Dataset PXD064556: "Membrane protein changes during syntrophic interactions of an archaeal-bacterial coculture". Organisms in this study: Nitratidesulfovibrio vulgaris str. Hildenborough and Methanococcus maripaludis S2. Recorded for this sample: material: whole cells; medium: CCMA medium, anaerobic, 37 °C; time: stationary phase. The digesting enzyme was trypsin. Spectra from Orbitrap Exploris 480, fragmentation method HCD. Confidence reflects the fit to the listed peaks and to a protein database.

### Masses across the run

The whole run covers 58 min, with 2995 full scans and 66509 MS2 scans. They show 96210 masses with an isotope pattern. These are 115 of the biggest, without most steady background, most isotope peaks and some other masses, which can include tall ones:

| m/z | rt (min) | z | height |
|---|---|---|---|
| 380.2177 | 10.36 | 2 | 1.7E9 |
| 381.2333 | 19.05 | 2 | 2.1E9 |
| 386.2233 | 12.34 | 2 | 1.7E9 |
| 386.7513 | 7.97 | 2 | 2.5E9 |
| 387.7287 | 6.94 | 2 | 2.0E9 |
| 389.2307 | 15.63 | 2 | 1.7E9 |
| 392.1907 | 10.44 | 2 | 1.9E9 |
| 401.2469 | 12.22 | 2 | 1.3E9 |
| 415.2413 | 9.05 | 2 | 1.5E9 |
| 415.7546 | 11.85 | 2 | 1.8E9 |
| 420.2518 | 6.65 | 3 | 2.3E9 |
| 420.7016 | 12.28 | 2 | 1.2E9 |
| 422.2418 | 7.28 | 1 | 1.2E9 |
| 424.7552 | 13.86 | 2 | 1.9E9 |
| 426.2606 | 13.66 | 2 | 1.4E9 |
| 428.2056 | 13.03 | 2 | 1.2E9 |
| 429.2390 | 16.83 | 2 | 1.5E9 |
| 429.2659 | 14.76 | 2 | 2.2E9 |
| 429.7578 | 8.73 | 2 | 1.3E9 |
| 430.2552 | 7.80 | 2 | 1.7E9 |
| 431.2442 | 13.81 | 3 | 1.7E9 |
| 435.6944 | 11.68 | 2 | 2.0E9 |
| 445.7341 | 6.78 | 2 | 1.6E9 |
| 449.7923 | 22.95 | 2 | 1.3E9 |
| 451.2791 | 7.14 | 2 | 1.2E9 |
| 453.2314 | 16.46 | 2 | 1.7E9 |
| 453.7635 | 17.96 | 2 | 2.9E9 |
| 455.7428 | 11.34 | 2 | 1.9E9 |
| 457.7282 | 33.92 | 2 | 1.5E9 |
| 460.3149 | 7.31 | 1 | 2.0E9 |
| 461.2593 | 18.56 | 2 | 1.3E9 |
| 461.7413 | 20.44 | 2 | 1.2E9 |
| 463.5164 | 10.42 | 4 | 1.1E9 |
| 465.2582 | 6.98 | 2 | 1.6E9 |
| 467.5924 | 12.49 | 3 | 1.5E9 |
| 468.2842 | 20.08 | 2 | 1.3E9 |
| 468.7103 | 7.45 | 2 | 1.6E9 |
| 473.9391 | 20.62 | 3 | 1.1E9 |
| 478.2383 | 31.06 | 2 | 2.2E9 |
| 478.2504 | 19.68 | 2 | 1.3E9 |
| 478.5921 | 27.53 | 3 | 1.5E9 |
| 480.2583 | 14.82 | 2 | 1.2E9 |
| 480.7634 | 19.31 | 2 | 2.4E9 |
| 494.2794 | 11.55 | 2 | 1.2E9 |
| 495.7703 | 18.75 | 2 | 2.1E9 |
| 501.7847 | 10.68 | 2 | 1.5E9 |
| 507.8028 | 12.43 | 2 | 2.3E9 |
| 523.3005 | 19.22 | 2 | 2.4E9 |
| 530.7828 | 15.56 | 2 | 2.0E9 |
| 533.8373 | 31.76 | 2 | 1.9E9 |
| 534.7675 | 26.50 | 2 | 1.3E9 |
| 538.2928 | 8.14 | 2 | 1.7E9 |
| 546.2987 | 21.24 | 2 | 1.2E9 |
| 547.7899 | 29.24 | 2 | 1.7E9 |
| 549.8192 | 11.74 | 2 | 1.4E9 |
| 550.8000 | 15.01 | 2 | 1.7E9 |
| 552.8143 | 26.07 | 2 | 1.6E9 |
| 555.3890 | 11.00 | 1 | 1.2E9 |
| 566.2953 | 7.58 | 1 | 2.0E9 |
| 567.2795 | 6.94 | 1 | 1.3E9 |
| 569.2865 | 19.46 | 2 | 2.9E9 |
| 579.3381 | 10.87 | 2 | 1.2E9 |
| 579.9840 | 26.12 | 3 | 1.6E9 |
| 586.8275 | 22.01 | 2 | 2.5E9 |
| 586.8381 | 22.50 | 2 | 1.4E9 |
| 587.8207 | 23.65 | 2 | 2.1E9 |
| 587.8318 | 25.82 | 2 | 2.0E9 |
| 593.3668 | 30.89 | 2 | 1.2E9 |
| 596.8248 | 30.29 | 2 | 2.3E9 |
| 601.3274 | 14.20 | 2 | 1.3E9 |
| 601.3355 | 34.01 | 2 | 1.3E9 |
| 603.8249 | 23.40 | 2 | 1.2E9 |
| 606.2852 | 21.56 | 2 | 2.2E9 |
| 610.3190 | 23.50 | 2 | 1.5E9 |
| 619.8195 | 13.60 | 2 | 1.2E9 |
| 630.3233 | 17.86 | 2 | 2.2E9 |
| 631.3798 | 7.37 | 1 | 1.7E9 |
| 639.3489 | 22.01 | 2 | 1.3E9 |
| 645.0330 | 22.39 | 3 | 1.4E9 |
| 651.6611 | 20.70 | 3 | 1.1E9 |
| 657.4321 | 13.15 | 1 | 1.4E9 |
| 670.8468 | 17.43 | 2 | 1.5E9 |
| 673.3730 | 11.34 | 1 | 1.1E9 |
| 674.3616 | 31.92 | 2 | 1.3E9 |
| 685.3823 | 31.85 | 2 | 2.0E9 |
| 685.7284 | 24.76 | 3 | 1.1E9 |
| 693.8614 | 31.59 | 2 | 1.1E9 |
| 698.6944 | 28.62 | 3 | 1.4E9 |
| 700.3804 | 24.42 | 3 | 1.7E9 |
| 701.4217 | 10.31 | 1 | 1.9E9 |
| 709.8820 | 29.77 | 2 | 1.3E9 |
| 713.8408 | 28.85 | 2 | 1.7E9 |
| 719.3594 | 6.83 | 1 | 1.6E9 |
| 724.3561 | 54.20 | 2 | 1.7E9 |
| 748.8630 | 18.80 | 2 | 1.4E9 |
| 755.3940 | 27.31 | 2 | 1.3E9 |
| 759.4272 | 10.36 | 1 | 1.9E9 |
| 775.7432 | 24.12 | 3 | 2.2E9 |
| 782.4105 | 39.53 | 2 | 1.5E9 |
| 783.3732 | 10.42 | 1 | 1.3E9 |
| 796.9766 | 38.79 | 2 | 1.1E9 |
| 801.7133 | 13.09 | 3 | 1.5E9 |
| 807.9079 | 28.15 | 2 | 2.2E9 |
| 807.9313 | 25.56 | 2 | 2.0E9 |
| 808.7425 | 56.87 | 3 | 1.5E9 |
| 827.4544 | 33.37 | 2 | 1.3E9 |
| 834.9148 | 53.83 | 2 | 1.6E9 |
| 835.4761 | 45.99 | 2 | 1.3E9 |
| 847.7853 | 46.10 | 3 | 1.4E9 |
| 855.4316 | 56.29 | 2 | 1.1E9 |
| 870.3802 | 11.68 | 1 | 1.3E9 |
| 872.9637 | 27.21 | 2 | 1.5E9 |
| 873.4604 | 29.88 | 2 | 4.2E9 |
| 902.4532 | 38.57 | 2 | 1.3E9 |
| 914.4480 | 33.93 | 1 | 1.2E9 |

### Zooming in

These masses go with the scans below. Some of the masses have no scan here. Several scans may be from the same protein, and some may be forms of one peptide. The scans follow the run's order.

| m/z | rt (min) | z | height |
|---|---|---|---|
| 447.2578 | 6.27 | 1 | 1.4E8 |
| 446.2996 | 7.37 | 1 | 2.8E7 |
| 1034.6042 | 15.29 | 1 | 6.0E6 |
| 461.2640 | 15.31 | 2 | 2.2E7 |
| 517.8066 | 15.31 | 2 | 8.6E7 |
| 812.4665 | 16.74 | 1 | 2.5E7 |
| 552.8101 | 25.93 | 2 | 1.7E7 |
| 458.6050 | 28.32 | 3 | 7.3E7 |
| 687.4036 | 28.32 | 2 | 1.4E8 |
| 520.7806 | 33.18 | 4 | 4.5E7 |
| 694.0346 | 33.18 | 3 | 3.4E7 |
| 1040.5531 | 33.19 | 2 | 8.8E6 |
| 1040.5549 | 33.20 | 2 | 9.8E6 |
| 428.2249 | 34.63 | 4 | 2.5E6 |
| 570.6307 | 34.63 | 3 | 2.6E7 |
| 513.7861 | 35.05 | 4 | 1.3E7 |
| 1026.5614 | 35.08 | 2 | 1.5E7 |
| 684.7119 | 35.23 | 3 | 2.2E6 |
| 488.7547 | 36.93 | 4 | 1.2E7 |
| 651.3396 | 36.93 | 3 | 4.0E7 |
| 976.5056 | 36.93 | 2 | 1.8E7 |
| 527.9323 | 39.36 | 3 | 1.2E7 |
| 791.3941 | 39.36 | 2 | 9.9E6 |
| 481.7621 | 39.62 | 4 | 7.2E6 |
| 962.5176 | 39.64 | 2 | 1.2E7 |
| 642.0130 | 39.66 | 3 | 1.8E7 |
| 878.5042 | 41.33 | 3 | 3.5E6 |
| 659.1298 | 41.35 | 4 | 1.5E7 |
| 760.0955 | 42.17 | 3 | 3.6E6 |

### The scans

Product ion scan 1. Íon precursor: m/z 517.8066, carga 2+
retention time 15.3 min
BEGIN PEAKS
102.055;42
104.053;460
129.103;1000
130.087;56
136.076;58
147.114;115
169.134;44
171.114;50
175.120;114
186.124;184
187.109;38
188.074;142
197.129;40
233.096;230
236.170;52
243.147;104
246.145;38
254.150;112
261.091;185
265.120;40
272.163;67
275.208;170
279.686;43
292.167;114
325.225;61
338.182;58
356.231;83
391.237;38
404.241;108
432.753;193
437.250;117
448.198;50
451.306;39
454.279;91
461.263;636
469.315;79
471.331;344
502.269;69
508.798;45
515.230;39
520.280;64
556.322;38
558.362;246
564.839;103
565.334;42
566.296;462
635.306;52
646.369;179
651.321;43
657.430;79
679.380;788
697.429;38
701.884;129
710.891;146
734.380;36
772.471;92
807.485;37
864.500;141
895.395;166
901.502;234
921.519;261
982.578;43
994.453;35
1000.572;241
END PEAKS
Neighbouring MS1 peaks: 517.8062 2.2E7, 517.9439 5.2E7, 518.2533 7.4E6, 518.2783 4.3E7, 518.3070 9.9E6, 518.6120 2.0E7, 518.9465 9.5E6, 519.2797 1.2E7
What it could be:
* LGGKLEVYR (0.99)
From: Large ribosomal subunit protein bL25 (rplY, Q72BR0, Nitratidesulfovibrio vulgaris)
Peak identities: y1 (175.120), y2 (338.182), y3 (437.250), y4 (566.296), y5 (679.380), y6²⁺ (404.241), y7 (864.500), y7²⁺ (432.753), y8 (921.519), y8²⁺ (461.263), b2 (171.114), b4 (356.231), b5 (469.315), b7 (697.429), b5-H2O (451.306), precursor-H2O²⁺ (508.798), internal GGK (243.147), imm(E) (102.055), imm(Y) (136.076)
Probable second peptide in the scan: MEYKVEDVSPVKK [z=3] - y1 (147.114), b2 (261.091), y2 (275.208), y4 (471.331), y5 (558.362), b5 (651.321), y6 (657.430), b7 (895.395), y8 (901.502), b8 (994.453), y9 (1000.572)

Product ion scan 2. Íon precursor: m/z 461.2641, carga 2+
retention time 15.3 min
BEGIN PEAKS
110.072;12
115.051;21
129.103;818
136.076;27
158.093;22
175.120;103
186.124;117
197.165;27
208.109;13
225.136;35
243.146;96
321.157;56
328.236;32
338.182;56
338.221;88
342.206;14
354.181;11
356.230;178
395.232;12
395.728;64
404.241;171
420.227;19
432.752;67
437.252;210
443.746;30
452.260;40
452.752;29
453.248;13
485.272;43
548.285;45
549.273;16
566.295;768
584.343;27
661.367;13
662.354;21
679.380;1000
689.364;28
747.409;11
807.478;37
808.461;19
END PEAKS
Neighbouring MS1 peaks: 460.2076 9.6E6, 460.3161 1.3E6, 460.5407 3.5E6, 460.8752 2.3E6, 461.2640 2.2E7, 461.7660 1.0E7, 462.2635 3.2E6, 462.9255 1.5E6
Compared with scan 1, the neutral mass is about 113.09 Da lighter. The two peak together, so the shorter may have broken off the longer in the ion source. The peaks in common include that scan's y1, y2, y3, y4, y5, y6²⁺ and y7²⁺. Shifted by that mass: scan 1's b4 to 243.146 (b3 here), b5 to 356.230 (b4 here), b7 to 584.343 (b6 here).
What it could be:
* GGKLEVYR (0.99)
From: Large ribosomal subunit protein bL25 (rplY, Q72BR0, Nitratidesulfovibrio vulgaris)
Peak identities: y1 (175.120), y2 (338.182), y3 (437.252), y4 (566.295), y5 (679.380), y6 (807.478), y6²⁺ (404.241), y7²⁺ (432.752), b2 (115.051), b3 (243.146), b4 (356.230), b5 (485.272), b6 (584.343), b7 (747.409), y1-NH3 (158.093), y2-NH3 (321.157), y3-NH3 (420.227), y4-H2O (548.285), y4-NH3 (549.273), y5-H2O (661.367), y5-NH3 (662.354), y6-H2O²⁺ (395.232), y6-NH3²⁺ (395.728), b3-H2O (225.136), b4-H2O (338.221), a4 (328.236), precursor-H2O²⁺ (452.260), precursor-NH3²⁺ (452.752), internal GK (186.124), internal LEV (342.206), imm(Y) (136.076)

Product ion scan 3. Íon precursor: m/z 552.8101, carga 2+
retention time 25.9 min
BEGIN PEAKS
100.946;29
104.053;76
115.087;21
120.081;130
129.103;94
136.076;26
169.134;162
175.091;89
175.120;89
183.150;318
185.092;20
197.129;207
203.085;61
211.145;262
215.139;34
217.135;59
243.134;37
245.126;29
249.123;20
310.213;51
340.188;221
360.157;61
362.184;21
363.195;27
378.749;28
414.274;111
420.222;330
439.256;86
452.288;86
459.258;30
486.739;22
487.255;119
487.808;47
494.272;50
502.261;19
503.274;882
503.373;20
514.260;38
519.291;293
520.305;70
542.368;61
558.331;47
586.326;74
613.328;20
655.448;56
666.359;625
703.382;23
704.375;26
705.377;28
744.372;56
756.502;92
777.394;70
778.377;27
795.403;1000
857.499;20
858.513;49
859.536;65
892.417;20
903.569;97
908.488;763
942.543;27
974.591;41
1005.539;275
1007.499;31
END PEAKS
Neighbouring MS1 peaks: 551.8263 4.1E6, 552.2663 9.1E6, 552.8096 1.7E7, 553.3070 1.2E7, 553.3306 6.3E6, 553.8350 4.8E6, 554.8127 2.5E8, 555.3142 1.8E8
What it could be:
* VPLEFVGTSR (0.99)
From: Large ribosomal subunit protein bL25 (rplY, Q72BR0, Nitratidesulfovibrio vulgaris)
Peak identities: y1 (175.120), y4 (420.222), y5 (519.291), y6 (666.359), y7 (795.403), y8 (908.488), y9 (1005.539), y9²⁺ (503.274), b2 (197.129), b3 (310.213), b4 (439.256), b5 (586.326), y2-NH3 (245.126), y5-NH3 (502.261), y7-H2O (777.394), y7-NH3 (778.377), y9-H2O²⁺ (494.272), a2 (169.134), a5 (558.331), internal PL-CO (183.150), internal PL (211.145), internal LE-CO (215.139), internal LE (243.134), internal PLE (340.188), internal PLEF (487.255), imm(F) (120.081)

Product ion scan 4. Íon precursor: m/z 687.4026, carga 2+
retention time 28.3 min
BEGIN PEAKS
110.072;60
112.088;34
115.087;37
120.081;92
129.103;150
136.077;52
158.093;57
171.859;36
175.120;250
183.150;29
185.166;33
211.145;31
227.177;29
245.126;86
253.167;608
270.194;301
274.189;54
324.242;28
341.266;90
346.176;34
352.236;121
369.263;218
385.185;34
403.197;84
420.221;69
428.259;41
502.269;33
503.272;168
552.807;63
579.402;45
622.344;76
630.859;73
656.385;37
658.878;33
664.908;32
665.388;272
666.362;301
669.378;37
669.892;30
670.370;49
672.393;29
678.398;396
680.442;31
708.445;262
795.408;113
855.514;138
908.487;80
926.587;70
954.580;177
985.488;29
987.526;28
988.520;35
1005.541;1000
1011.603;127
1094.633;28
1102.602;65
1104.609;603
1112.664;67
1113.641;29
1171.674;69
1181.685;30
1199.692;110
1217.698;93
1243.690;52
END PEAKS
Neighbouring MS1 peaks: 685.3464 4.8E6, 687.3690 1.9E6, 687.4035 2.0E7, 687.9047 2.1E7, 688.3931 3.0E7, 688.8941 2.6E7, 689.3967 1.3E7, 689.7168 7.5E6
Against scan 3, this peptide measures about 269.18 Da heavier. Shared peaks include scan 3's y1, y4, y6, y7, y8, y9 and y9²⁺. Moved by the same mass: scan 3's b3 to 579.402 (b5 here), b4 to 708.445 (b6 here), b5 to 855.514 (b7 here).
What it could be:
* IRVPLEFVGTSR (0.99)
From: Large ribosomal subunit protein bL25 (rplY, Q72BR0, Nitratidesulfovibrio vulgaris)
Peak identities: y1 (175.120), y4 (420.221), y6 (666.362), y7 (795.408), y8 (908.487), y9 (1005.541), y9²⁺ (503.272), y10 (1104.609), y10²⁺ (552.807), y11²⁺ (630.859), b2 (270.194), b3 (369.263), b5 (579.402), b6 (708.445), b7 (855.514), b7²⁺ (428.259), b8 (954.580), b9 (1011.603), b10 (1112.664), b11 (1199.692), y1-NH3 (158.093), y2-NH3 (245.126), y3-NH3 (346.176), y4-NH3 (403.197), y5-NH3 (502.269), y9-H2O (987.526), y9-NH3 (988.520), y11-NH3 (1243.690), y11-NH3²⁺ (622.344), b2-NH3 (253.167), b3-NH3 (352.236), b10-H2O (1094.633), b11-H2O (1181.685), a3 (341.266), a8 (926.587), precursor-H2O²⁺ (678.398), internal PL-CO (183.150), internal PL (211.145), imm(R-NH3) (112.088), imm(F) (120.081)

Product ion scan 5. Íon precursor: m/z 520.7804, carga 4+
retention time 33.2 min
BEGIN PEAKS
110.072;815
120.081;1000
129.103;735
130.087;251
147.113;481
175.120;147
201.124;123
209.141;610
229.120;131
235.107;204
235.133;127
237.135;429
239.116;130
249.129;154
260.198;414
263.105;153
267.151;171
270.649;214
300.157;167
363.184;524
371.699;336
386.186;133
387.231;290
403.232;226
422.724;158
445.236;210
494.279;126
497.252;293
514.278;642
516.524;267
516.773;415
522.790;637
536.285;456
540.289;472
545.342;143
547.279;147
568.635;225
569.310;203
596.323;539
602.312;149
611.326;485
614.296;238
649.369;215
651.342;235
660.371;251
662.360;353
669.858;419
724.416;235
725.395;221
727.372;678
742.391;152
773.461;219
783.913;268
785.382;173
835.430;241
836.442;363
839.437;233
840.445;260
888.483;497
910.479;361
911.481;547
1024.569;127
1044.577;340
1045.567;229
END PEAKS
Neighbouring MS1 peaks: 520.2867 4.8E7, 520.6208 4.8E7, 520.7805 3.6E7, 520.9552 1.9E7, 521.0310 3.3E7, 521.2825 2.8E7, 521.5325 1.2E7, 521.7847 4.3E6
What it could be:
* KFTHIDFFGVDLDREIK (0.99)
From: Large ribosomal subunit protein bL25 (rplY, Q72BR0, Nitratidesulfovibrio vulgaris)
Peak identities: y1 (147.113), y2 (260.198), y4 (545.342), y5 (660.371), y6 (773.461), y6²⁺ (387.231), y7 (888.483), y8²⁺ (494.279), y9 (1044.577), y9²⁺ (522.790), y10²⁺ (596.323), y11²⁺ (669.858), y12²⁺ (727.372), y13²⁺ (783.913), y14³⁺ (568.635), y15³⁺ (602.312), y16³⁺ (651.342), b4 (514.278), b6 (742.391), b6²⁺ (371.699), b7²⁺ (445.236), b9²⁺ (547.279), y1-H2O (129.103), y1-NH3 (130.087), b4-NH3 (497.252), b4-NH3²⁺ (249.129), b6-NH3²⁺ (363.184), precursor-NH3⁴⁺ (516.524), internal ID-CO (201.124), internal ID (229.120), internal DF-CO (235.107), internal TH (239.116), internal DF (263.105), internal FTH (386.186), imm(H) (110.072), imm(F) (120.081), precursor-NH3⁴⁺ isotope (516.773)
Probable second peptide in the scan: HVADLLADLAHVER [z=3] - y1 (175.120), b2 (237.135), y3 (403.232), b5 (536.285), y4 (540.289), y5 (611.326), b6 (649.369), y6 (724.416), b8 (835.430), y7 (839.437), y8 (910.479)

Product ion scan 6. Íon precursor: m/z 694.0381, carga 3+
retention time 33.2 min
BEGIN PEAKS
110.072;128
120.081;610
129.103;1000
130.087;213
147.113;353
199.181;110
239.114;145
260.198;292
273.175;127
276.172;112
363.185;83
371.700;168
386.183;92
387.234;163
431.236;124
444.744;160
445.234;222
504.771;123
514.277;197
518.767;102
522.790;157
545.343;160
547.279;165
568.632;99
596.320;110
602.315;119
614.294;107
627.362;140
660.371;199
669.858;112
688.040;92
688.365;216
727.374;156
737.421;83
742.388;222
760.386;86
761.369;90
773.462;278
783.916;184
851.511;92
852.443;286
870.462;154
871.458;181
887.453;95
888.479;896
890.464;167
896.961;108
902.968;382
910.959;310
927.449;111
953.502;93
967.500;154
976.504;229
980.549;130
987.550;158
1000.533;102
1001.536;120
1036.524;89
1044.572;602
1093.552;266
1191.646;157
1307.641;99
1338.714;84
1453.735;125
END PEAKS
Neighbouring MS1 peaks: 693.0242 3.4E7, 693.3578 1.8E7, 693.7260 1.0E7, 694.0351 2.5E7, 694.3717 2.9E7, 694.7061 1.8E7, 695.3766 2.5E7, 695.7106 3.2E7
The same neutral mass as scan 5, at another charge and at about the same time. Shared peaks include that scan's y9, y9²⁺, y10²⁺, y11²⁺, y12²⁺, y13²⁺, y14³⁺ and y15³⁺.
What it could be:
* KFTHIDFFGVDLDREIK (0.99)
From: Large ribosomal subunit protein bL25 (rplY, Q72BR0, Nitratidesulfovibrio vulgaris)
Peak identities: y1 (147.113), y2 (260.198), y4 (545.343), y4²⁺ (273.175), y5 (660.371), y6 (773.462), y6²⁺ (387.234), y7 (888.479), y7²⁺ (444.744), y8 (987.550), y9 (1044.572), y9²⁺ (522.790), y10 (1191.646), y10²⁺ (596.320), y11 (1338.714), y11²⁺ (669.858), y12 (1453.735), y12²⁺ (727.374), y13²⁺ (783.916), y14²⁺ (852.443), y14³⁺ (568.632), y15²⁺ (902.968), y15³⁺ (602.315), y16²⁺ (976.504), b2 (276.172), b4 (514.277), b5 (627.362), b6 (742.388), b6²⁺ (371.700), b7²⁺ (445.234), b8 (1036.524), b8²⁺ (518.767), b9 (1093.552), b9²⁺ (547.279), b11 (1307.641), b15²⁺ (910.959), b16²⁺ (967.500), y1-H2O (129.103), y1-NH3 (130.087), y7-H2O (870.462), b6-NH3²⁺ (363.185), b7-H2O (871.458), precursor-H2O³⁺ (688.040), precursor-NH3³⁺ (688.365), internal TH (239.114), internal FTH (386.183), imm(H) (110.072), imm(F) (120.081)

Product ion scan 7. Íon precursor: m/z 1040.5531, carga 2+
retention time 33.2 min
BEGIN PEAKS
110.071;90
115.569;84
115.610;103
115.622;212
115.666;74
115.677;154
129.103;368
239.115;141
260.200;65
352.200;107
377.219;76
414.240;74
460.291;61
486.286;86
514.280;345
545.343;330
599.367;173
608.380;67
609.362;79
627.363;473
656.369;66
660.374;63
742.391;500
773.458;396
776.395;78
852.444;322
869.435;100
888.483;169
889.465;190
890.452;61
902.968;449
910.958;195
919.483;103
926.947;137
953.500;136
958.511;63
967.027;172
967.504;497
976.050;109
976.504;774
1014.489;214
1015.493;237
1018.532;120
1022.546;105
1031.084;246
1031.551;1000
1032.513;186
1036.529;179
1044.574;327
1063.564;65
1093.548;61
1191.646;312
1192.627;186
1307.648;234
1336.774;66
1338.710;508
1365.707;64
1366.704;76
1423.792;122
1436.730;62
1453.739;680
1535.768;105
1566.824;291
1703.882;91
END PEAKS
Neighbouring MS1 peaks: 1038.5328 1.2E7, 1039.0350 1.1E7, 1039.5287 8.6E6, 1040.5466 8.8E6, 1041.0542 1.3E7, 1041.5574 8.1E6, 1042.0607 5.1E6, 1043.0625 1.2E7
The same neutral mass as scan 6, in a different charge state and at about the same time. The peaks in common include scan 6's y7, y9, y10, y11, y12, y14²⁺, y15²⁺ and y16²⁺.
What it could be:
* KFTHIDFFGVDLDREIK (0.99)
From: Large ribosomal subunit protein bL25 (rplY, Q72BR0, Nitratidesulfovibrio vulgaris)
Peak identities: y2 (260.200), y4 (545.343), y5 (660.374), y6 (773.458), y7 (888.483), y9 (1044.574), y10 (1191.646), y11 (1338.710), y12 (1453.739), y13 (1566.824), y14 (1703.882), y14²⁺ (852.444), y15²⁺ (902.968), y16²⁺ (976.504), b3 (377.219), b4 (514.280), b5 (627.363), b6 (742.391), b7 (889.465), b8 (1036.529), b9 (1093.548), b10 (1192.627), b11 (1307.648), b13 (1535.768), b15²⁺ (910.958), b16²⁺ (967.504), y1-H2O (129.103), a4 (486.286), a5 (599.367), precursor-H2O²⁺ (1031.551), internal TH (239.115), internal THI (352.200), imm(H) (110.071)

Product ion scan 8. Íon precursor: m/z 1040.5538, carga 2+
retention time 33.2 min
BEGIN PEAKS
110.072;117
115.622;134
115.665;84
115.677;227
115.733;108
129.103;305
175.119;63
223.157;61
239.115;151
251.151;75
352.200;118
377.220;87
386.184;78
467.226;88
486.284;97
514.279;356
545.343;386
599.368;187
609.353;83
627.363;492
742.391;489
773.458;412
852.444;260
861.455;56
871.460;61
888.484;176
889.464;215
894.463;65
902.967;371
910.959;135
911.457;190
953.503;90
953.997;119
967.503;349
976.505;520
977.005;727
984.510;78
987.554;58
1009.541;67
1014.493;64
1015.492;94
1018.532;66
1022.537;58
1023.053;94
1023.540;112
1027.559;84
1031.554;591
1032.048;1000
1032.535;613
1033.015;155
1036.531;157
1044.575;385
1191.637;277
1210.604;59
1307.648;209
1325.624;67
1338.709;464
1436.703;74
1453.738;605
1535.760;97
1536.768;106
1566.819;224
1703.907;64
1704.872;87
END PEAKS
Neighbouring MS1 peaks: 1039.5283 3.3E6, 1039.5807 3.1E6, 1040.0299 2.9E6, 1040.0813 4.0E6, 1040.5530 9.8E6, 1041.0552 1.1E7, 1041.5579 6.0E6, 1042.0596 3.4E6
Same neutral mass as scan 5, in a different charge state and at about the same time. The peaks in common include scan 5's b4, b6, y4, y6, y7 and y9.
What it could be:
* KFTHIDFFGVDLDREIK (0.99)
From: Large ribosomal subunit protein bL25 (rplY, Q72BR0, Nitratidesulfovibrio vulgaris)
Peak identities: y4 (545.343), y6 (773.458), y7 (888.484), y8 (987.554), y9 (1044.575), y10 (1191.637), y11 (1338.709), y12 (1453.738), y13 (1566.819), y14²⁺ (852.444), y15²⁺ (902.967), y16²⁺ (976.505), b3 (377.220), b4 (514.279), b5 (627.363), b6 (742.391), b7 (889.464), b8 (1036.531), b11 (1307.648), b13 (1535.760), b15²⁺ (910.959), b16²⁺ (967.503), y1-H2O (129.103), y9-NH3 (1027.559), y12-NH3 (1436.703), y15-NH3²⁺ (894.463), b5-H2O (609.353), b7-H2O (871.460), b8-H2O (1018.532), a4 (486.284), a5 (599.368), precursor-H2O²⁺ (1031.554), precursor-NH3²⁺ (1032.048), internal HI-CO (223.157), internal TH (239.115), internal HI (251.151), internal THI (352.200), internal FTH (386.184), internal THID (467.226), imm(H) (110.072), b15²⁺ isotope (911.457), y16²⁺ isotope (977.005), b13 isotope (1536.768)

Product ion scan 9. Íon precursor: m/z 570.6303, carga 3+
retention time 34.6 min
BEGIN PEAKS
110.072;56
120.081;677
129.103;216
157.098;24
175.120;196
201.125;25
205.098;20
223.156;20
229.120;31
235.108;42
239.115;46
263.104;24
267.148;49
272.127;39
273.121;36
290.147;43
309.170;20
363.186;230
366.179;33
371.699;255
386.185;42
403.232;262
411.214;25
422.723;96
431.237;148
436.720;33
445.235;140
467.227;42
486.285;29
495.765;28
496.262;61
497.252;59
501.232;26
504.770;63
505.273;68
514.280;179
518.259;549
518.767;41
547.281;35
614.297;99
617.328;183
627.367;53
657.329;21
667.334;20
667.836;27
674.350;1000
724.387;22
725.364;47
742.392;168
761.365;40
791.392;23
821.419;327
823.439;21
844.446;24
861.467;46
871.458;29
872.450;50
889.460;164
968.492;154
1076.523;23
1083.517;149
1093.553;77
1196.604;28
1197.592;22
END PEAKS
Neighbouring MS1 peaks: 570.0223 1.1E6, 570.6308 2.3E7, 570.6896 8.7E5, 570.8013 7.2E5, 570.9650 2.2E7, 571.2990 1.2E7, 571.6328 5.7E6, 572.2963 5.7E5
Relative to scan 7, the neutral mass is about 370.22 Da lighter. The peaks in common include that scan's b4, b5, b6, b7 and b9. Moved by the same mass: that scan's y4 to 175.120 (y1 here), y5 to 290.147 (y2 here), y6 to 403.232 (y3 here), y7 to 518.259 (y4 here), y9 to 674.350 (y6 here).
What it could be:
* KFTHIDFFGVDLDR (0.99)
From: Large ribosomal subunit protein bL25 (rplY, Q72BR0, Nitratidesulfovibrio vulgaris)
Peak identities: y1 (175.120), y2 (290.147), y3 (403.232), y4 (518.259), y5 (617.328), y5²⁺ (309.170), y6 (674.350), y7 (821.419), y7²⁺ (411.214), y8 (968.492), y9 (1083.517), y10 (1196.604), y11²⁺ (667.334), y13²⁺ (791.392), b4 (514.280), b5 (627.367), b6 (742.392), b6²⁺ (371.699), b7 (889.460), b7²⁺ (445.235), b8²⁺ (518.767), b9 (1093.553), b9²⁺ (547.281), y2-NH3 (273.121), y4-NH3 (501.232), y6-NH3 (657.329), b4-NH3 (497.252), b6-H2O (724.387), b6-NH3 (725.364), b6-NH3²⁺ (363.186), b7-H2O (871.458), b7-NH3²⁺ (436.720), b9-NH3 (1076.523), a4 (486.285), a7 (861.467), internal GV-CO (129.103), internal GV (157.098), internal ID-CO (201.125), internal FG (205.098), internal ID (229.120), internal DF-CO (235.108), internal TH (239.115), internal DF (263.104), internal GVD (272.127), internal HID (366.179), internal FTH (386.185), internal THID (467.227), imm(H) (110.072), imm(F) (120.081), y11²⁺ isotope (667.836)

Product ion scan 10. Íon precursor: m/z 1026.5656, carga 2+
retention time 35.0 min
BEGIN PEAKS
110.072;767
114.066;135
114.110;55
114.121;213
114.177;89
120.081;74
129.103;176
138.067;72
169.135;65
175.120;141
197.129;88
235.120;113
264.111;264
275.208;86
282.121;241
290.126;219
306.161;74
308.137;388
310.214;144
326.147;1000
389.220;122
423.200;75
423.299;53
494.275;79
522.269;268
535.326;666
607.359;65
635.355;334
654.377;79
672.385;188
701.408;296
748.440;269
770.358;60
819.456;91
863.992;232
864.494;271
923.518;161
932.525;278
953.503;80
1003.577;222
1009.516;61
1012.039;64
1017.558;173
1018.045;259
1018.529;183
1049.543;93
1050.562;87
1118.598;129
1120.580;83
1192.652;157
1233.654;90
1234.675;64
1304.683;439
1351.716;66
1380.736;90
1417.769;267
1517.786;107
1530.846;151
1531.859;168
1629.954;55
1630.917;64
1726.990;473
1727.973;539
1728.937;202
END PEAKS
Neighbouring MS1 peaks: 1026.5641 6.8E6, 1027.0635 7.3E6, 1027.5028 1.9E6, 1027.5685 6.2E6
What it could be:
* STHPVLIWDALFHPYKK (0.99)
From: Large ribosomal subunit protein bL25 (rplY, Q72BR0, Nitratidesulfovibrio vulgaris)
Peak identities: y2 (275.208), y4 (535.326), y5 (672.385), y6 (819.456), y7 (932.525), y8 (1003.577), y9 (1118.598), y10 (1304.683), y11 (1417.769), y12 (1530.846), y14 (1726.990), y14²⁺ (863.992), b3 (326.147), b4 (423.200), b5 (522.269), b6 (635.355), b7 (748.440), b9 (1049.543), b10 (1120.580), b11 (1233.654), b12 (1380.736), b13 (1517.786), b16²⁺ (953.503), y1-H2O (129.103), y15-H2O²⁺ (923.518), b3-H2O (308.137), a5 (494.275), a6 (607.359), precursor-H2O²⁺ (1017.558), precursor-NH3²⁺ (1018.045), internal PV-CO (169.135), internal PV (197.129), internal HP (235.120), internal PVL (310.214), internal PYK (389.220), internal PVLI (423.299), imm(H) (110.072), imm(F) (120.081), y14²⁺ isotope (864.494), y12 isotope (1531.859)

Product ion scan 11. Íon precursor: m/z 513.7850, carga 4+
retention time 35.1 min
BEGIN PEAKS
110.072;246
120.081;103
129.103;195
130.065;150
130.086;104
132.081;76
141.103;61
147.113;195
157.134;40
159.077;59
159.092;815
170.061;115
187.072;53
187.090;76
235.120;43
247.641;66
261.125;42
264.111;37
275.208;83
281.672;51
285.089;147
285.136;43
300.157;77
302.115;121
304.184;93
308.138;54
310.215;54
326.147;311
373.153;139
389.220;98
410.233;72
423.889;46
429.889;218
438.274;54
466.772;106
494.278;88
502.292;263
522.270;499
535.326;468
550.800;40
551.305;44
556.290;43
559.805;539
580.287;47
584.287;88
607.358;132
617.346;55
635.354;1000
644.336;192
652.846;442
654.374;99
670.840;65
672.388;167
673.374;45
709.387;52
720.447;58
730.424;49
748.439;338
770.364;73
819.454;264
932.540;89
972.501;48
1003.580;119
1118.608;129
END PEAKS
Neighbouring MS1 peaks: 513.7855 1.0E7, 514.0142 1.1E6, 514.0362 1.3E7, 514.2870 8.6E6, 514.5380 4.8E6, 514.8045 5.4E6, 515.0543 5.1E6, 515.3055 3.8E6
Same neutral mass as scan 10, at another charge and at about the same time. Recurring here: scan 10's b7, y2, y4, y5, y6, y7, y8 and y9.
What it could be:
* STHPVLIWDALFHPYKK (0.99)
From: Large ribosomal subunit protein bL25 (rplY, Q72BR0, Nitratidesulfovibrio vulgaris)
Peak identities: y1 (147.113), y2 (275.208), y3 (438.274), y4 (535.326), y5 (672.388), y6 (819.454), y6²⁺ (410.233), y7 (932.540), y7²⁺ (466.772), y8 (1003.580), y8²⁺ (502.292), y9 (1118.608), y9²⁺ (559.805), y10²⁺ (652.846), y11²⁺ (709.387), b3 (326.147), b5 (522.270), b6 (635.354), b7 (748.439), y1-H2O (129.103), y1-NH3 (130.086), y9-H2O²⁺ (550.800), y10-NH3²⁺ (644.336), b3-H2O (308.138), b7-H2O (730.424), a5 (494.278), a6 (607.358), a7 (720.447), internal DA-CO (159.077), internal DA (187.072), internal HP (235.120), internal PY (261.125), internal FH (285.136), internal DAL (300.157), internal WD (302.115), internal PVL (310.215), internal WDA (373.153), internal PYK (389.220), imm(H) (110.072), imm(F) (120.081), imm(W) (159.092), y9-H2O²⁺ isotope (551.305)

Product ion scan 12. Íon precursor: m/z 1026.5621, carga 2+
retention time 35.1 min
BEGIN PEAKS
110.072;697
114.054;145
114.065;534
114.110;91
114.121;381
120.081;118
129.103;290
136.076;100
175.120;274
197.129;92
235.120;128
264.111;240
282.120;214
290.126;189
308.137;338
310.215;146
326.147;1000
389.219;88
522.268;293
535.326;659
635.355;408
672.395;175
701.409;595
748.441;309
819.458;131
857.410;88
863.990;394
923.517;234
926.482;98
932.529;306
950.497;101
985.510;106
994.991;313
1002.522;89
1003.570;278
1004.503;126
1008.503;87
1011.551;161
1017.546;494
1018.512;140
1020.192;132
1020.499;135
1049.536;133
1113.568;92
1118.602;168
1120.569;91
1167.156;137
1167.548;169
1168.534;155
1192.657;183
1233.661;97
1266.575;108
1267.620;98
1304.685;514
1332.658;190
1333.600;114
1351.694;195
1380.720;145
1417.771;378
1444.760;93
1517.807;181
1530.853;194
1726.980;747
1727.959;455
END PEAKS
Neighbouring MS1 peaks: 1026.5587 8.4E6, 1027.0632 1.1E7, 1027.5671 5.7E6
Same neutral mass as scan 11, in a different charge state and at about the same time. Shared peaks include that scan's b6, b7, y4, y5, y6, y7, y8 and y9.
What it could be:
* STHPVLIWDALFHPYKK (0.99)
From: Large ribosomal subunit protein bL25 (rplY, Q72BR0, Nitratidesulfovibrio vulgaris)
Peak identities: y4 (535.326), y5 (672.395), y6 (819.458), y7 (932.529), y8 (1003.570), y9 (1118.602), y10 (1304.685), y11 (1417.771), y12 (1530.853), y14 (1726.980), y14²⁺ (863.990), b3 (326.147), b5 (522.268), b6 (635.355), b7 (748.441), b9 (1049.536), b10 (1120.569), b11 (1233.661), b12 (1380.720), b13 (1517.807), y1-H2O (129.103), y15-H2O²⁺ (923.517), b3-H2O (308.137), precursor-H2O²⁺ (1017.546), internal PV (197.129), internal HP (235.120), internal PVL (310.215), internal PYK (389.219), imm(H) (110.072), imm(F) (120.081), imm(Y) (136.076)

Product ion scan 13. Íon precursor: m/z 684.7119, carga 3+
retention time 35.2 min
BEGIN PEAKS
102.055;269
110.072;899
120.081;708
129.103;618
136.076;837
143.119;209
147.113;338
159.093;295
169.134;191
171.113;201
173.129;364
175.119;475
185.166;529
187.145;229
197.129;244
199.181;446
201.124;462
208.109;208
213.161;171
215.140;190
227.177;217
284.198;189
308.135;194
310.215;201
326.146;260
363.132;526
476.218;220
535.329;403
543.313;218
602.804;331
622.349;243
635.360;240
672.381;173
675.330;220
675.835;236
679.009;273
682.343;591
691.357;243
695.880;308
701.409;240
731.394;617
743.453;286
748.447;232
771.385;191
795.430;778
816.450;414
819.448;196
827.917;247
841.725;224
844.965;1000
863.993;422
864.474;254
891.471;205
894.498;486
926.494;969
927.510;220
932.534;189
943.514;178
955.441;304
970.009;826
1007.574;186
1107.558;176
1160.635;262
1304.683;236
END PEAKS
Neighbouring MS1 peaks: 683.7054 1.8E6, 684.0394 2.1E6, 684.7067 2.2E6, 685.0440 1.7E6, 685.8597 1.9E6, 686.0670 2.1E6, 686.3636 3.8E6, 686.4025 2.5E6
Same neutral mass as scan 10, at another charge and at about the same time. The peaks in common include scan 10's b6, b7, y4, y5, y6, y7, y10 and y14²⁺.
What it could be:
* STHPVLIWDALFHPYKK (0.99)
From: Large ribosomal subunit protein bL25 (rplY, Q72BR0, Nitratidesulfovibrio vulgaris)
Peak identities: y1 (147.113), y4 (535.329), y5 (672.381), y6 (819.448), y7 (932.534), y10 (1304.683), y14²⁺ (863.993), b3 (326.146), b6 (635.360), b7 (748.447), y1-H2O (129.103), b3-H2O (308.135), internal PVL (310.215), imm(H) (110.072), imm(F) (120.081), imm(Y) (136.076), imm(W) (159.093)

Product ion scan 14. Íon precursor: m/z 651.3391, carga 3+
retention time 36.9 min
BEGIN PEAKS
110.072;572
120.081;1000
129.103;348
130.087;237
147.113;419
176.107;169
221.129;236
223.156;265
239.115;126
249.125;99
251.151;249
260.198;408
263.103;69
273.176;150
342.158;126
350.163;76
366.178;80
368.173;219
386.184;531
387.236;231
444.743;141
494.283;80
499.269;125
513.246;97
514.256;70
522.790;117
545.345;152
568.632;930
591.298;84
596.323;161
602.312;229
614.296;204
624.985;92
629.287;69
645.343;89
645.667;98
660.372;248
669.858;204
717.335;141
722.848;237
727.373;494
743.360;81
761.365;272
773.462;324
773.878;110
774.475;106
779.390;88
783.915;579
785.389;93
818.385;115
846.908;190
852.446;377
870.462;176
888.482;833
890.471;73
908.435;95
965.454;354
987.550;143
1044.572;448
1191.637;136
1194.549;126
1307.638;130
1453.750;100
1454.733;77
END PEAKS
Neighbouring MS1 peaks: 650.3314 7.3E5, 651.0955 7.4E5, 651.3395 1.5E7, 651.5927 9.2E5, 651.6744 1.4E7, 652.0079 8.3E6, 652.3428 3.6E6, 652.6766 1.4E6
Against scan 7, this peptide measures about 128.10 Da lighter. Recurring here: that scan's y4, y5, y6, y7, y9, y10, y12 and y14²⁺. Shifted by that mass: scan 7's b3 to 249.125 (b2 here), b4 to 386.184 (b3 here), b5 to 499.269 (b4 here), b6 to 614.296 (b5 here), b7 to 761.365 (b6 here).
What it could be:
* FTHIDFFGVDLDREIK (0.99)
From: Large ribosomal subunit protein bL25 (rplY, Q72BR0, Nitratidesulfovibrio vulgaris)
Peak identities: y1 (147.113), y2 (260.198), y4 (545.345), y4²⁺ (273.176), y5 (660.372), y6 (773.462), y6²⁺ (387.236), y7 (888.482), y7²⁺ (444.743), y8 (987.550), y8²⁺ (494.283), y9 (1044.572), y9²⁺ (522.790), y10 (1191.637), y10²⁺ (596.323), y11²⁺ (669.858), y12 (1453.750), y12²⁺ (727.373), y13²⁺ (783.915), y14²⁺ (852.446), y14³⁺ (568.632), y15³⁺ (602.312), b2 (249.125), b3 (386.184), b4 (499.269), b5 (614.296), b6 (761.365), b7 (908.435), b8 (965.454), b14²⁺ (846.908), y1-H2O (129.103), y1-NH3 (130.087), b3-H2O (368.173), b6-H2O (743.360), b13-NH3²⁺ (773.878), a2 (221.129), precursor-NH3³⁺ (645.667), internal HI-CO (223.156), internal TH (239.115), internal HI (251.151), internal DF (263.103), internal HID (366.178), internal HIDF (513.246), imm(H) (110.072), imm(F) (120.081)

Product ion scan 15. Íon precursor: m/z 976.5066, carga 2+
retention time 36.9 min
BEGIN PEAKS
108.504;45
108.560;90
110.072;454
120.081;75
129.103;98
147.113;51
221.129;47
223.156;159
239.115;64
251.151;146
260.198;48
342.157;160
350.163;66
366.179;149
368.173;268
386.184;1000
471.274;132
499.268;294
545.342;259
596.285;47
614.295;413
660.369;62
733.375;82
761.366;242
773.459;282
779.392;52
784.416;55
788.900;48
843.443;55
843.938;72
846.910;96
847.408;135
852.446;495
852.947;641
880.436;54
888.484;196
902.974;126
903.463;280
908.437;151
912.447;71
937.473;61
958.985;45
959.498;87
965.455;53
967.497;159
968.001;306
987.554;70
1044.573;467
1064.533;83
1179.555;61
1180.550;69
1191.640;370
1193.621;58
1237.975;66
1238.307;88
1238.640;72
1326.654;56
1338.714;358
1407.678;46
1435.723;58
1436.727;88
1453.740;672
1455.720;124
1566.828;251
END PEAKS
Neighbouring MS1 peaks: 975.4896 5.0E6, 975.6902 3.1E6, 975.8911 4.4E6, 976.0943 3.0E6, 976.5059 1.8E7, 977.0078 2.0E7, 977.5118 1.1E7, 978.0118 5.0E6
Same neutral mass as scan 14, at another charge and at about the same time. The peaks in common include scan 14's y5, y6, y7, y8, y9, y10, y12 and y14²⁺.
What it could be:
* FTHIDFFGVDLDREIK (0.99)
From: Large ribosomal subunit protein bL25 (rplY, Q72BR0, Nitratidesulfovibrio vulgaris)
Peak identities: y1 (147.113), y2 (260.198), y4 (545.342), y5 (660.369), y6 (773.459), y7 (888.484), y8 (987.554), y9 (1044.573), y10 (1191.640), y11 (1338.714), y12 (1453.740), y13 (1566.828), y14²⁺ (852.446), y15²⁺ (902.974), b3 (386.184), b4 (499.268), b5 (614.295), b6 (761.366), b7 (908.437), b8 (965.455), b9 (1064.533), b10 (1179.555), b12 (1407.678), b14²⁺ (846.910), b15²⁺ (903.463), y1-H2O (129.103), y12-H2O (1435.723), y12-NH3 (1436.727), y14-H2O²⁺ (843.443), y14-NH3²⁺ (843.938), b3-H2O (368.173), b5-H2O (596.285), a2 (221.129), a4 (471.274), a6 (733.375), a7 (880.436), precursor-H2O²⁺ (967.497), precursor-NH3²⁺ (968.001), internal HI-CO (223.156), internal TH (239.115), internal HI (251.151), internal HID (366.179), imm(H) (110.072), imm(F) (120.081), b14²⁺ isotope (847.408), y14²⁺ isotope (852.947), b10 isotope (1180.550)

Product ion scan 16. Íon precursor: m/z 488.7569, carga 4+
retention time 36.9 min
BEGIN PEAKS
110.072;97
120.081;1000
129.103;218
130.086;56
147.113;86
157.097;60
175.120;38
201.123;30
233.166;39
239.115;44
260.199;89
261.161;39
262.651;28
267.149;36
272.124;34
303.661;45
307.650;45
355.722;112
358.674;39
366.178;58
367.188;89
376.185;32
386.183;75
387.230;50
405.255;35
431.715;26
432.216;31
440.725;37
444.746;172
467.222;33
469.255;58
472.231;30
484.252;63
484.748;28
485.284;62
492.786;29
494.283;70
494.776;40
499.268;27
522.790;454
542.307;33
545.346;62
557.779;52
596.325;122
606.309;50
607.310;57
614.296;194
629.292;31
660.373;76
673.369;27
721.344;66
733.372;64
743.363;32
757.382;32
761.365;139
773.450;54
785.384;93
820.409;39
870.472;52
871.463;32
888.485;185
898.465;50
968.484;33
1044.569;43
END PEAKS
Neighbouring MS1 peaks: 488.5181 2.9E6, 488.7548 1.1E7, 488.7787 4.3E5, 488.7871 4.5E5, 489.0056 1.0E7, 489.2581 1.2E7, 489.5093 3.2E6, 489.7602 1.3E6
The same neutral mass as scan 15, at another charge and at about the same time. The peaks in common include that scan's b6, y1, y2, y4, y5, y6, y7 and y9.
What it could be:
* FTHIDFFGVDLDREIK (0.99)
From: Large ribosomal subunit protein bL25 (rplY, Q72BR0, Nitratidesulfovibrio vulgaris)
Peak identities: y1 (147.113), y2 (260.199), y4 (545.346), y5 (660.373), y6 (773.450), y6²⁺ (387.230), y7 (888.485), y7²⁺ (444.746), y8²⁺ (494.283), y9 (1044.569), y9²⁺ (522.790), y10²⁺ (596.325), b3 (386.183), b4 (499.268), b5 (614.296), b5²⁺ (307.650), b6 (761.365), y1-H2O (129.103), y1-NH3 (130.086), y7-H2O (870.472), y7-NH3 (871.463), b6-H2O (743.363), a6 (733.372), precursor-H2O⁴⁺ (484.252), internal GV (157.097), internal TH (239.115), internal GVD (272.124), internal HID (366.178), imm(H) (110.072), imm(F) (120.081)
Probable second peptide in the scan: RAEKGPVVFFVDHFFR [z=4] - y1 (175.120), y3 (469.255), b4 (485.284), b5 (542.307), y5 (721.344), y6 (820.409)

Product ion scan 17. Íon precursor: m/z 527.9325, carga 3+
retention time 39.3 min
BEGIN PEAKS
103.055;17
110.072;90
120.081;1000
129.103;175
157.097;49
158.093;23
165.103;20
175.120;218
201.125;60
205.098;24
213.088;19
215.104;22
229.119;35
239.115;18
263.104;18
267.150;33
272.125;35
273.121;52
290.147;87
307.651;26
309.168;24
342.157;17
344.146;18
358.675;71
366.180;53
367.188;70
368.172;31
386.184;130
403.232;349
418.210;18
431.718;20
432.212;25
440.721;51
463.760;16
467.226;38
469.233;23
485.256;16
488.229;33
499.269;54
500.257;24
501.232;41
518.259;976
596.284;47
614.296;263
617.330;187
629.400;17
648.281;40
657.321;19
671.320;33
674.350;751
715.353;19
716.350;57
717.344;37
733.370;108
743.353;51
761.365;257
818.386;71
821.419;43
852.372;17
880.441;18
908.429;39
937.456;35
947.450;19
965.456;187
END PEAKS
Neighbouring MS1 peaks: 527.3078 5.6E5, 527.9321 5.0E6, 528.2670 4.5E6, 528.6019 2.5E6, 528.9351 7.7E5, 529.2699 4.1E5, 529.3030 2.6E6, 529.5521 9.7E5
Against scan 9, the neutral mass is about 128.09 Da lighter. Recurring here: that scan's y1, y2, y3, y4, y5, y5²⁺, y6 and y7. Moved by the same mass, divided by the ion's charge: that scan's b4 to 386.184 (b3 here), b5 to 499.269 (b4 here), b6 to 614.296 (b5 here), b6²⁺ to 307.651 (b5²⁺ here), b7 to 761.365 (b6 here).
What it could be:
* FTHIDFFGVDLDR (0.99)
From: Large ribosomal subunit protein bL25 (rplY, Q72BR0, Nitratidesulfovibrio vulgaris)
Peak identities: y1 (175.120), y2 (290.147), y3 (403.232), y4 (518.259), y5 (617.330), y5²⁺ (309.168), y6 (674.350), y7 (821.419), b3 (386.184), b4 (499.269), b5 (614.296), b5²⁺ (307.651), b6 (761.365), b7 (908.429), b8 (965.456), y1-NH3 (158.093), y2-NH3 (273.121), y4-NH3 (501.232), y6-NH3 (657.321), b3-H2O (368.172), b5-H2O (596.284), b6-H2O (743.353), b8-H2O (947.450), a6 (733.370), a7 (880.441), a8 (937.456), internal GV-CO (129.103), internal GV (157.097), internal ID-CO (201.125), internal FG (205.098), internal VD (215.104), internal ID (229.119), internal TH (239.115), internal DF (263.104), internal GVD (272.125), internal DLD (344.146), internal HID (366.180), internal THID (467.226), imm(H) (110.072), imm(F) (120.081)

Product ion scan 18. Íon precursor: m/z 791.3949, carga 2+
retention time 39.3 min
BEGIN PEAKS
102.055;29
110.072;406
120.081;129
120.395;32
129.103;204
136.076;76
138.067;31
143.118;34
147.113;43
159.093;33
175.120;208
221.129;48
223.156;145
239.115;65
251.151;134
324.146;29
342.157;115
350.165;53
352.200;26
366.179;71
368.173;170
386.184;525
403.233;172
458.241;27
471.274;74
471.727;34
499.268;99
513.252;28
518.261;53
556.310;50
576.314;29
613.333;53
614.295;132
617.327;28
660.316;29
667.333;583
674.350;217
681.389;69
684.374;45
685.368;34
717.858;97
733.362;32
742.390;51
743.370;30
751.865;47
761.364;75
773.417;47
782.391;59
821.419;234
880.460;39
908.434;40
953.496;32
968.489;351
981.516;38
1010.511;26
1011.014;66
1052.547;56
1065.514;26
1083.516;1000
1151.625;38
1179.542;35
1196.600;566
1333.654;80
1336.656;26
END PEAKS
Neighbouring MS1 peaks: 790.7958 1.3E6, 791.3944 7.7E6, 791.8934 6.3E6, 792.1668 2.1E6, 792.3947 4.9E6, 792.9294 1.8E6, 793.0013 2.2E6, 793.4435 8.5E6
The same neutral mass as scan 17, at another charge and at about the same time. Shared peaks include that scan's b6, b7, y1, y3, y4, y5, y6 and y7.
What it could be:
* FTHIDFFGVDLDR (0.99)
From: Large ribosomal subunit protein bL25 (rplY, Q72BR0, Nitratidesulfovibrio vulgaris)
Peak identities: y1 (175.120), y3 (403.233), y4 (518.261), y5 (617.327), y6 (674.350), y7 (821.419), y8 (968.489), y9 (1083.516), y10 (1196.600), y11 (1333.654), y11²⁺ (667.333), y12²⁺ (717.858), b3 (386.184), b4 (499.268), b5 (614.295), b6 (761.364), b7 (908.434), b10 (1179.542), y9-H2O (1065.514), b3-H2O (368.173), a2 (221.129), a4 (471.274), precursor-H2O²⁺ (782.391), internal HI-CO (223.156), internal TH (239.115), internal HI (251.151), internal THI (352.200), internal HID (366.179), imm(H) (110.072), imm(F) (120.081)

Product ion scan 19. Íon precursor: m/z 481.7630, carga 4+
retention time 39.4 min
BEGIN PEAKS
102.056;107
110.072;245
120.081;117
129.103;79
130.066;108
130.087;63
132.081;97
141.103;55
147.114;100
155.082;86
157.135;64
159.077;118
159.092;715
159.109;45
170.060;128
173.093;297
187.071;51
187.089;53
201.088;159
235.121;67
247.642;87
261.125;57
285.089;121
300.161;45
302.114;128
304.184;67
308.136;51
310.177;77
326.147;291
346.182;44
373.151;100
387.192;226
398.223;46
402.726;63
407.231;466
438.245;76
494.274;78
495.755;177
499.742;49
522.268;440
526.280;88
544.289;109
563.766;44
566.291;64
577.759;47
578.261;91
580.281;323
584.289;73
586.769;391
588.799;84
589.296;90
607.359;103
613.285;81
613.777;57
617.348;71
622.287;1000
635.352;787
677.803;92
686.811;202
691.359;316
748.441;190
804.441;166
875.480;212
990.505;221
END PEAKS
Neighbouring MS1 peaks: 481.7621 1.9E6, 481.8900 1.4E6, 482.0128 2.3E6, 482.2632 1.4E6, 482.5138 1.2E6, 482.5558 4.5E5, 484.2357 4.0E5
Against scan 12, this peptide measures about 128.09 Da lighter. Shared peaks include scan 12's b3, b5, b6 and b7. Shifted by that mass: that scan's y4 to 407.231 (y3 here), y6 to 691.359 (y5 here), y7 to 804.441 (y6 here), y8 to 875.480 (y7 here), y9 to 990.505 (y8 here).
What it could be:
* STHPVLIWDALFHPYK (0.99)
From: Large ribosomal subunit protein bL25 (rplY, Q72BR0, Nitratidesulfovibrio vulgaris)
Peak identities: y1 (147.114), y2 (310.177), y3 (407.231), y4 (544.289), y5 (691.359), y5²⁺ (346.182), y6 (804.441), y6²⁺ (402.726), y7 (875.480), y7²⁺ (438.245), y8 (990.505), y8²⁺ (495.755), y9²⁺ (588.799), b3 (326.147), b5 (522.268), b6 (635.352), b7 (748.441), y1-H2O (129.103), y1-NH3 (130.087), y4-H2O (526.280), y9-NH3²⁺ (580.281), b3-H2O (308.136), b6-H2O (617.348), a5 (494.274), a6 (607.359), internal DA-CO (159.077), internal DA (187.071), internal HP (235.121), internal PY (261.125), internal WD (302.114), internal WDA (373.151), internal LFH (398.223), imm(H) (110.072), imm(F) (120.081), imm(W) (159.092), y9²⁺ isotope (589.296)

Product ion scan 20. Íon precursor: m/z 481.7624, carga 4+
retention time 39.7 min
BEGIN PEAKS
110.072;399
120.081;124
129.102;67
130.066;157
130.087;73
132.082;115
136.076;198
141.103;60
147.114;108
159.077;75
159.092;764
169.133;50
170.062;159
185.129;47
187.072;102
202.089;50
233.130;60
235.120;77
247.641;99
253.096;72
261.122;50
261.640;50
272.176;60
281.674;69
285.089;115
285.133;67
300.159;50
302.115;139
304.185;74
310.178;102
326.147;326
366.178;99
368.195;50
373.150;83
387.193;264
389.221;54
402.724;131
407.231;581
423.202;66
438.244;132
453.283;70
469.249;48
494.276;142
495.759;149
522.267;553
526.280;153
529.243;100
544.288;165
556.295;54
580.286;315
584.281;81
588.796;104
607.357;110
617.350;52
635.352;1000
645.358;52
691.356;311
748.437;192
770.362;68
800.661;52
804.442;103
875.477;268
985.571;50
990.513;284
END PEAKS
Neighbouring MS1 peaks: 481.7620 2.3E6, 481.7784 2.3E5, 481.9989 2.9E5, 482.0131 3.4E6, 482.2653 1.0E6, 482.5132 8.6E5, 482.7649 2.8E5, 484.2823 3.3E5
Same precursor as scan 19 and at about the same time. The peaks in common include scan 19's y5, y6, y6²⁺, y7, y7²⁺, y8, y8²⁺ and y9²⁺.
What it could be:
* STHPVLIWDALFHPYK (0.99)
From: Large ribosomal subunit protein bL25 (rplY, Q72BR0, Nitratidesulfovibrio vulgaris)
Peak identities: y1 (147.114), y2 (310.178), y3 (407.231), y4 (544.288), y5 (691.356), y6 (804.442), y6²⁺ (402.724), y7 (875.477), y7²⁺ (438.244), y8 (990.513), y8²⁺ (495.759), y9²⁺ (588.796), b3 (326.147), b4 (423.202), b5 (522.267), b5²⁺ (261.640), b6 (635.352), b7 (748.437), y1-H2O (129.102), y1-NH3 (130.087), y3-H2O (389.221), y4-H2O (526.280), y9-NH3²⁺ (580.286), b6-H2O (617.350), a5 (494.276), a6 (607.357), internal DA-CO (159.077), internal AL (185.129), internal DA (187.072), internal PY-CO (233.130), internal HP (235.120), internal PY (261.122), internal FH (285.133), internal WD (302.115), internal WDA (373.150), imm(H) (110.072), imm(F) (120.081), imm(Y) (136.076), imm(W) (159.092)

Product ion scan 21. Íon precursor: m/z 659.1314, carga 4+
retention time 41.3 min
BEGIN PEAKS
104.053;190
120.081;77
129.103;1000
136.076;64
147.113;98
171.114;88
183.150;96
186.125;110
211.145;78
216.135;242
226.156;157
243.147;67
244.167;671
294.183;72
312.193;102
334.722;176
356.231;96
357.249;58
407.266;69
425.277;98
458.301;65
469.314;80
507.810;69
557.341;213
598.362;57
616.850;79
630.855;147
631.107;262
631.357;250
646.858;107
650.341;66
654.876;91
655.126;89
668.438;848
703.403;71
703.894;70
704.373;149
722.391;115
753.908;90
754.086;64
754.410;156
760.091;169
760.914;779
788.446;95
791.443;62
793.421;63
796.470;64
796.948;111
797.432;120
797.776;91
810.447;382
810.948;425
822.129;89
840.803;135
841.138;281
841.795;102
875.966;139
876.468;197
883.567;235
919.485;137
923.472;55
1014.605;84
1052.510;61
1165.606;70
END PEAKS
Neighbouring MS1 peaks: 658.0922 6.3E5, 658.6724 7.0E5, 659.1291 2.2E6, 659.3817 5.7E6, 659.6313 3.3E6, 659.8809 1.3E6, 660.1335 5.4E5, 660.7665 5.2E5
Relative to scan 1, the neutral mass is about 1598.90 Da heavier. Shared peaks include that scan's b2, b4 and b5.
What it could be:
* LGGKLEVYREFIDVMSKPLTLPK (0.99)
From: Large ribosomal subunit protein bL25 (rplY, Q72BR0, Nitratidesulfovibrio vulgaris)
Peak identities: y1 (147.113), y2 (244.167), y3 (357.249), y4 (458.301), y6 (668.438), y6²⁺ (334.722), y8 (883.567), y9 (1014.605), y9²⁺ (507.810), y10²⁺ (557.341), y18³⁺ (722.391), y19³⁺ (760.091), y22³⁺ (840.803), y22⁴⁺ (630.855), b2 (171.114), b4 (356.231), b5 (469.314), b6 (598.362), b11²⁺ (646.858), b12²⁺ (703.403), b13²⁺ (760.914), b14²⁺ (810.447), b15²⁺ (875.966), b16²⁺ (919.485), y1-H2O (129.103), b5-H2O²⁺ (226.156), precursor-NH3⁴⁺ (654.876), internal PL-CO (183.150), internal GK (186.125), internal PL (211.145), internal SK (216.135), internal GGK (243.147), internal PLT-H2O (294.183), internal PLT (312.193), internal PLTL (425.277), imm(M) (104.053), imm(F) (120.081), imm(Y) (136.076), y22⁴⁺ isotope (631.107), y22⁴⁺ 2nd isotope (631.357), precursor-NH3⁴⁺ isotope (655.126), b14²⁺ isotope (810.948), y22³⁺ isotope (841.138), b15²⁺ isotope (876.468)

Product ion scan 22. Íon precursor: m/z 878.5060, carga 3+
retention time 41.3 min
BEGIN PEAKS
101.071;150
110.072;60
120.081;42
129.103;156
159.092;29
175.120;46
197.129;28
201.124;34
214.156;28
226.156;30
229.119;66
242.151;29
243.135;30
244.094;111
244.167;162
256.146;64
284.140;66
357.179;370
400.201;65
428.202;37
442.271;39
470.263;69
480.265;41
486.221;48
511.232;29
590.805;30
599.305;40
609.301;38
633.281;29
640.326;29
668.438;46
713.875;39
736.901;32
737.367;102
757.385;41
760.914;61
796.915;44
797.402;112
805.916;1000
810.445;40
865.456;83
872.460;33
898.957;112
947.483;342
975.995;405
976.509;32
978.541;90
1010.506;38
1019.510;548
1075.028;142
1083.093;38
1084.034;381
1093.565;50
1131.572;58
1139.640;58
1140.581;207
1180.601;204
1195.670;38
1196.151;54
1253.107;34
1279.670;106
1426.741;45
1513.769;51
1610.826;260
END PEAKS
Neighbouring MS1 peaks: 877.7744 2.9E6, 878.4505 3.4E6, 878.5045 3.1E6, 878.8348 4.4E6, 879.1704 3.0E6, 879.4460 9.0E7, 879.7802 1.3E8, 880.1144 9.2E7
Same neutral mass as scan 21, in a different charge state and at about the same time. The peaks in common include scan 21's b13²⁺, b14²⁺, y2 and y6.
What it could be:
* LGGKLEVYREFIDVMSKPLTLPK (0.90)
From: Large ribosomal subunit protein bL25 (rplY, Q72BR0, Nitratidesulfovibrio vulgaris)
Peak identities: y2 (244.167), y6 (668.438), y18²⁺ (1083.093), y19²⁺ (1139.640), b13²⁺ (760.914), b14²⁺ (810.445), b21²⁺ (1195.670), y1-H2O (129.103), b5-H2O²⁺ (226.156), imm(F) (120.081)
Probable second peptide in the scan: LDQLESGPWPSFVSDIKQEAAYR [z=3] - y1 (175.120), b2 (229.119), b3 (357.179), b4 (470.263), b5 (599.305), y5 (609.301), y7 (865.456), y8 (978.541), y9 (1093.565), y10 (1180.601), y11 (1279.670), y12 (1426.741), y13 (1513.769), y14 (1610.826)

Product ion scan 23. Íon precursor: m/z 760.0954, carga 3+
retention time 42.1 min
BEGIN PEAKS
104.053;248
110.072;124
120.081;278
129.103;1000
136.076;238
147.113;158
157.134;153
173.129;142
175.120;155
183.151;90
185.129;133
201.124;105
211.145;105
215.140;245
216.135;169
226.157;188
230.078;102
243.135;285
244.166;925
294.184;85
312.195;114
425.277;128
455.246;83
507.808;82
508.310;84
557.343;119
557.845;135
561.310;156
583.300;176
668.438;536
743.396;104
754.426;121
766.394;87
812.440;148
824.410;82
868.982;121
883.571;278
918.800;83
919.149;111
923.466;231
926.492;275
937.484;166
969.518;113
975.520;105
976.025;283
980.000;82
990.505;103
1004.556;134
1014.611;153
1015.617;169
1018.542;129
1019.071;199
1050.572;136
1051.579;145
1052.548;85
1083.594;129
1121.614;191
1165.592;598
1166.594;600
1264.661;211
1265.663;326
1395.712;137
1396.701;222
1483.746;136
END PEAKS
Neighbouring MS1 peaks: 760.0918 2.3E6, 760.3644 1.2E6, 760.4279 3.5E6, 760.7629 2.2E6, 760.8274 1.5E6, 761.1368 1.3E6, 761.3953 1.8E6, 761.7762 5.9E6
Against scan 22, this peptide measures about 355.23 Da lighter. Shared peaks include that scan's y2 and y6. Moved by the same mass, divided by the ion's charge: that scan's b13²⁺ to 583.300 (b9²⁺ here).
What it could be:
* LEVYREFIDVMSKPLTLPK (0.99)
From: Large ribosomal subunit protein bL25 (rplY, Q72BR0, Nitratidesulfovibrio vulgaris)
Peak identities: y1 (147.113), y2 (244.166), y6 (668.438), y8 (883.571), y9 (1014.611), y9²⁺ (507.808), y10²⁺ (557.343), b2 (243.135), b7 (937.484), b8 (1050.572), b9 (1165.592), b9²⁺ (583.300), b10 (1264.661), b11 (1395.712), y1-H2O (129.103), y2-H2O (226.157), a2 (215.140), precursor-NH3³⁺ (754.426), internal PLT-H2O (294.184), internal PLT (312.195), internal PLTL (425.277), imm(M) (104.053), imm(F) (120.081), imm(Y) (136.076), y9²⁺ isotope (508.310), y10²⁺ isotope (557.845), y9 isotope (1015.617), b8 isotope (1051.579), b9 isotope (1166.594), b10 isotope (1265.663)

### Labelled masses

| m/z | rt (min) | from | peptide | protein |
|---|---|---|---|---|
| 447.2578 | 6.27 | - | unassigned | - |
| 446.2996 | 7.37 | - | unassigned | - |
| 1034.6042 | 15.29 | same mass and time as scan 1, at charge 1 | LGGKLEVYR | rplY |
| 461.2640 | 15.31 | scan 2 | GGKLEVYR | rplY |
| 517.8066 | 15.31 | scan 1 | LGGKLEVYR | rplY |
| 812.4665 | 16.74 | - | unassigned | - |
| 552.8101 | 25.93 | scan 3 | VPLEFVGTSR | rplY |
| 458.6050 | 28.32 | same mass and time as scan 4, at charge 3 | IRVPLEFVGTSR | rplY |
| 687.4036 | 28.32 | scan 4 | IRVPLEFVGTSR | rplY |
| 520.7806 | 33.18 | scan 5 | KFTHIDFFGVDLDREIK | rplY |
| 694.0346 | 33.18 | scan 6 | KFTHIDFFGVDLDREIK | rplY |
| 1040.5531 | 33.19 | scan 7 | KFTHIDFFGVDLDREIK | rplY |
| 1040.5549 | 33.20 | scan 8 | KFTHIDFFGVDLDREIK | rplY |
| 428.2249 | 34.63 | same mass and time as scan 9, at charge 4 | KFTHIDFFGVDLDR | rplY |
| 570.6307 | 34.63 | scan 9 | KFTHIDFFGVDLDR | rplY |
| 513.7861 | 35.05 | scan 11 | STHPVLIWDALFHPYKK | rplY |
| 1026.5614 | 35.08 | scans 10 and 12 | STHPVLIWDALFHPYKK | rplY |
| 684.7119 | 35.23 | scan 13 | STHPVLIWDALFHPYKK | rplY |
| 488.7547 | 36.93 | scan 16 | FTHIDFFGVDLDREIK | rplY |
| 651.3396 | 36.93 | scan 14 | FTHIDFFGVDLDREIK | rplY |
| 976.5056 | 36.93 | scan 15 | FTHIDFFGVDLDREIK | rplY |
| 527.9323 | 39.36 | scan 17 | FTHIDFFGVDLDR | rplY |
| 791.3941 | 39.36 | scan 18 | FTHIDFFGVDLDR | rplY |
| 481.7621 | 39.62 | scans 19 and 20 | STHPVLIWDALFHPYK | rplY |
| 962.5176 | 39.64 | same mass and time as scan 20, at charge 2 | STHPVLIWDALFHPYK | rplY |
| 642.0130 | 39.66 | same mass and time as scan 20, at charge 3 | STHPVLIWDALFHPYK | rplY |
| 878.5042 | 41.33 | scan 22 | LGGKLEVYREFIDVMSKPLTLPK | rplY |
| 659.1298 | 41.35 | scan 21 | LGGKLEVYREFIDVMSKPLTLPK | rplY |
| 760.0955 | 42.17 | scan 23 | LEVYREFIDVMSKPLTLPK | rplY |

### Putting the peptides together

- Scans 1, 2, 3, 4, 5, 6, 7, 8, 9, 10, 11, 12, 13, 14, 15, 16, 17, 18, 19, 20, 21, 22 and 23: 12 peptides of Large ribosomal subunit protein bL25 (rplY, Q72BR0, Nitratidesulfovibrio vulgaris). These scans cover residues 74-119 and 123-145 of its 190 residues.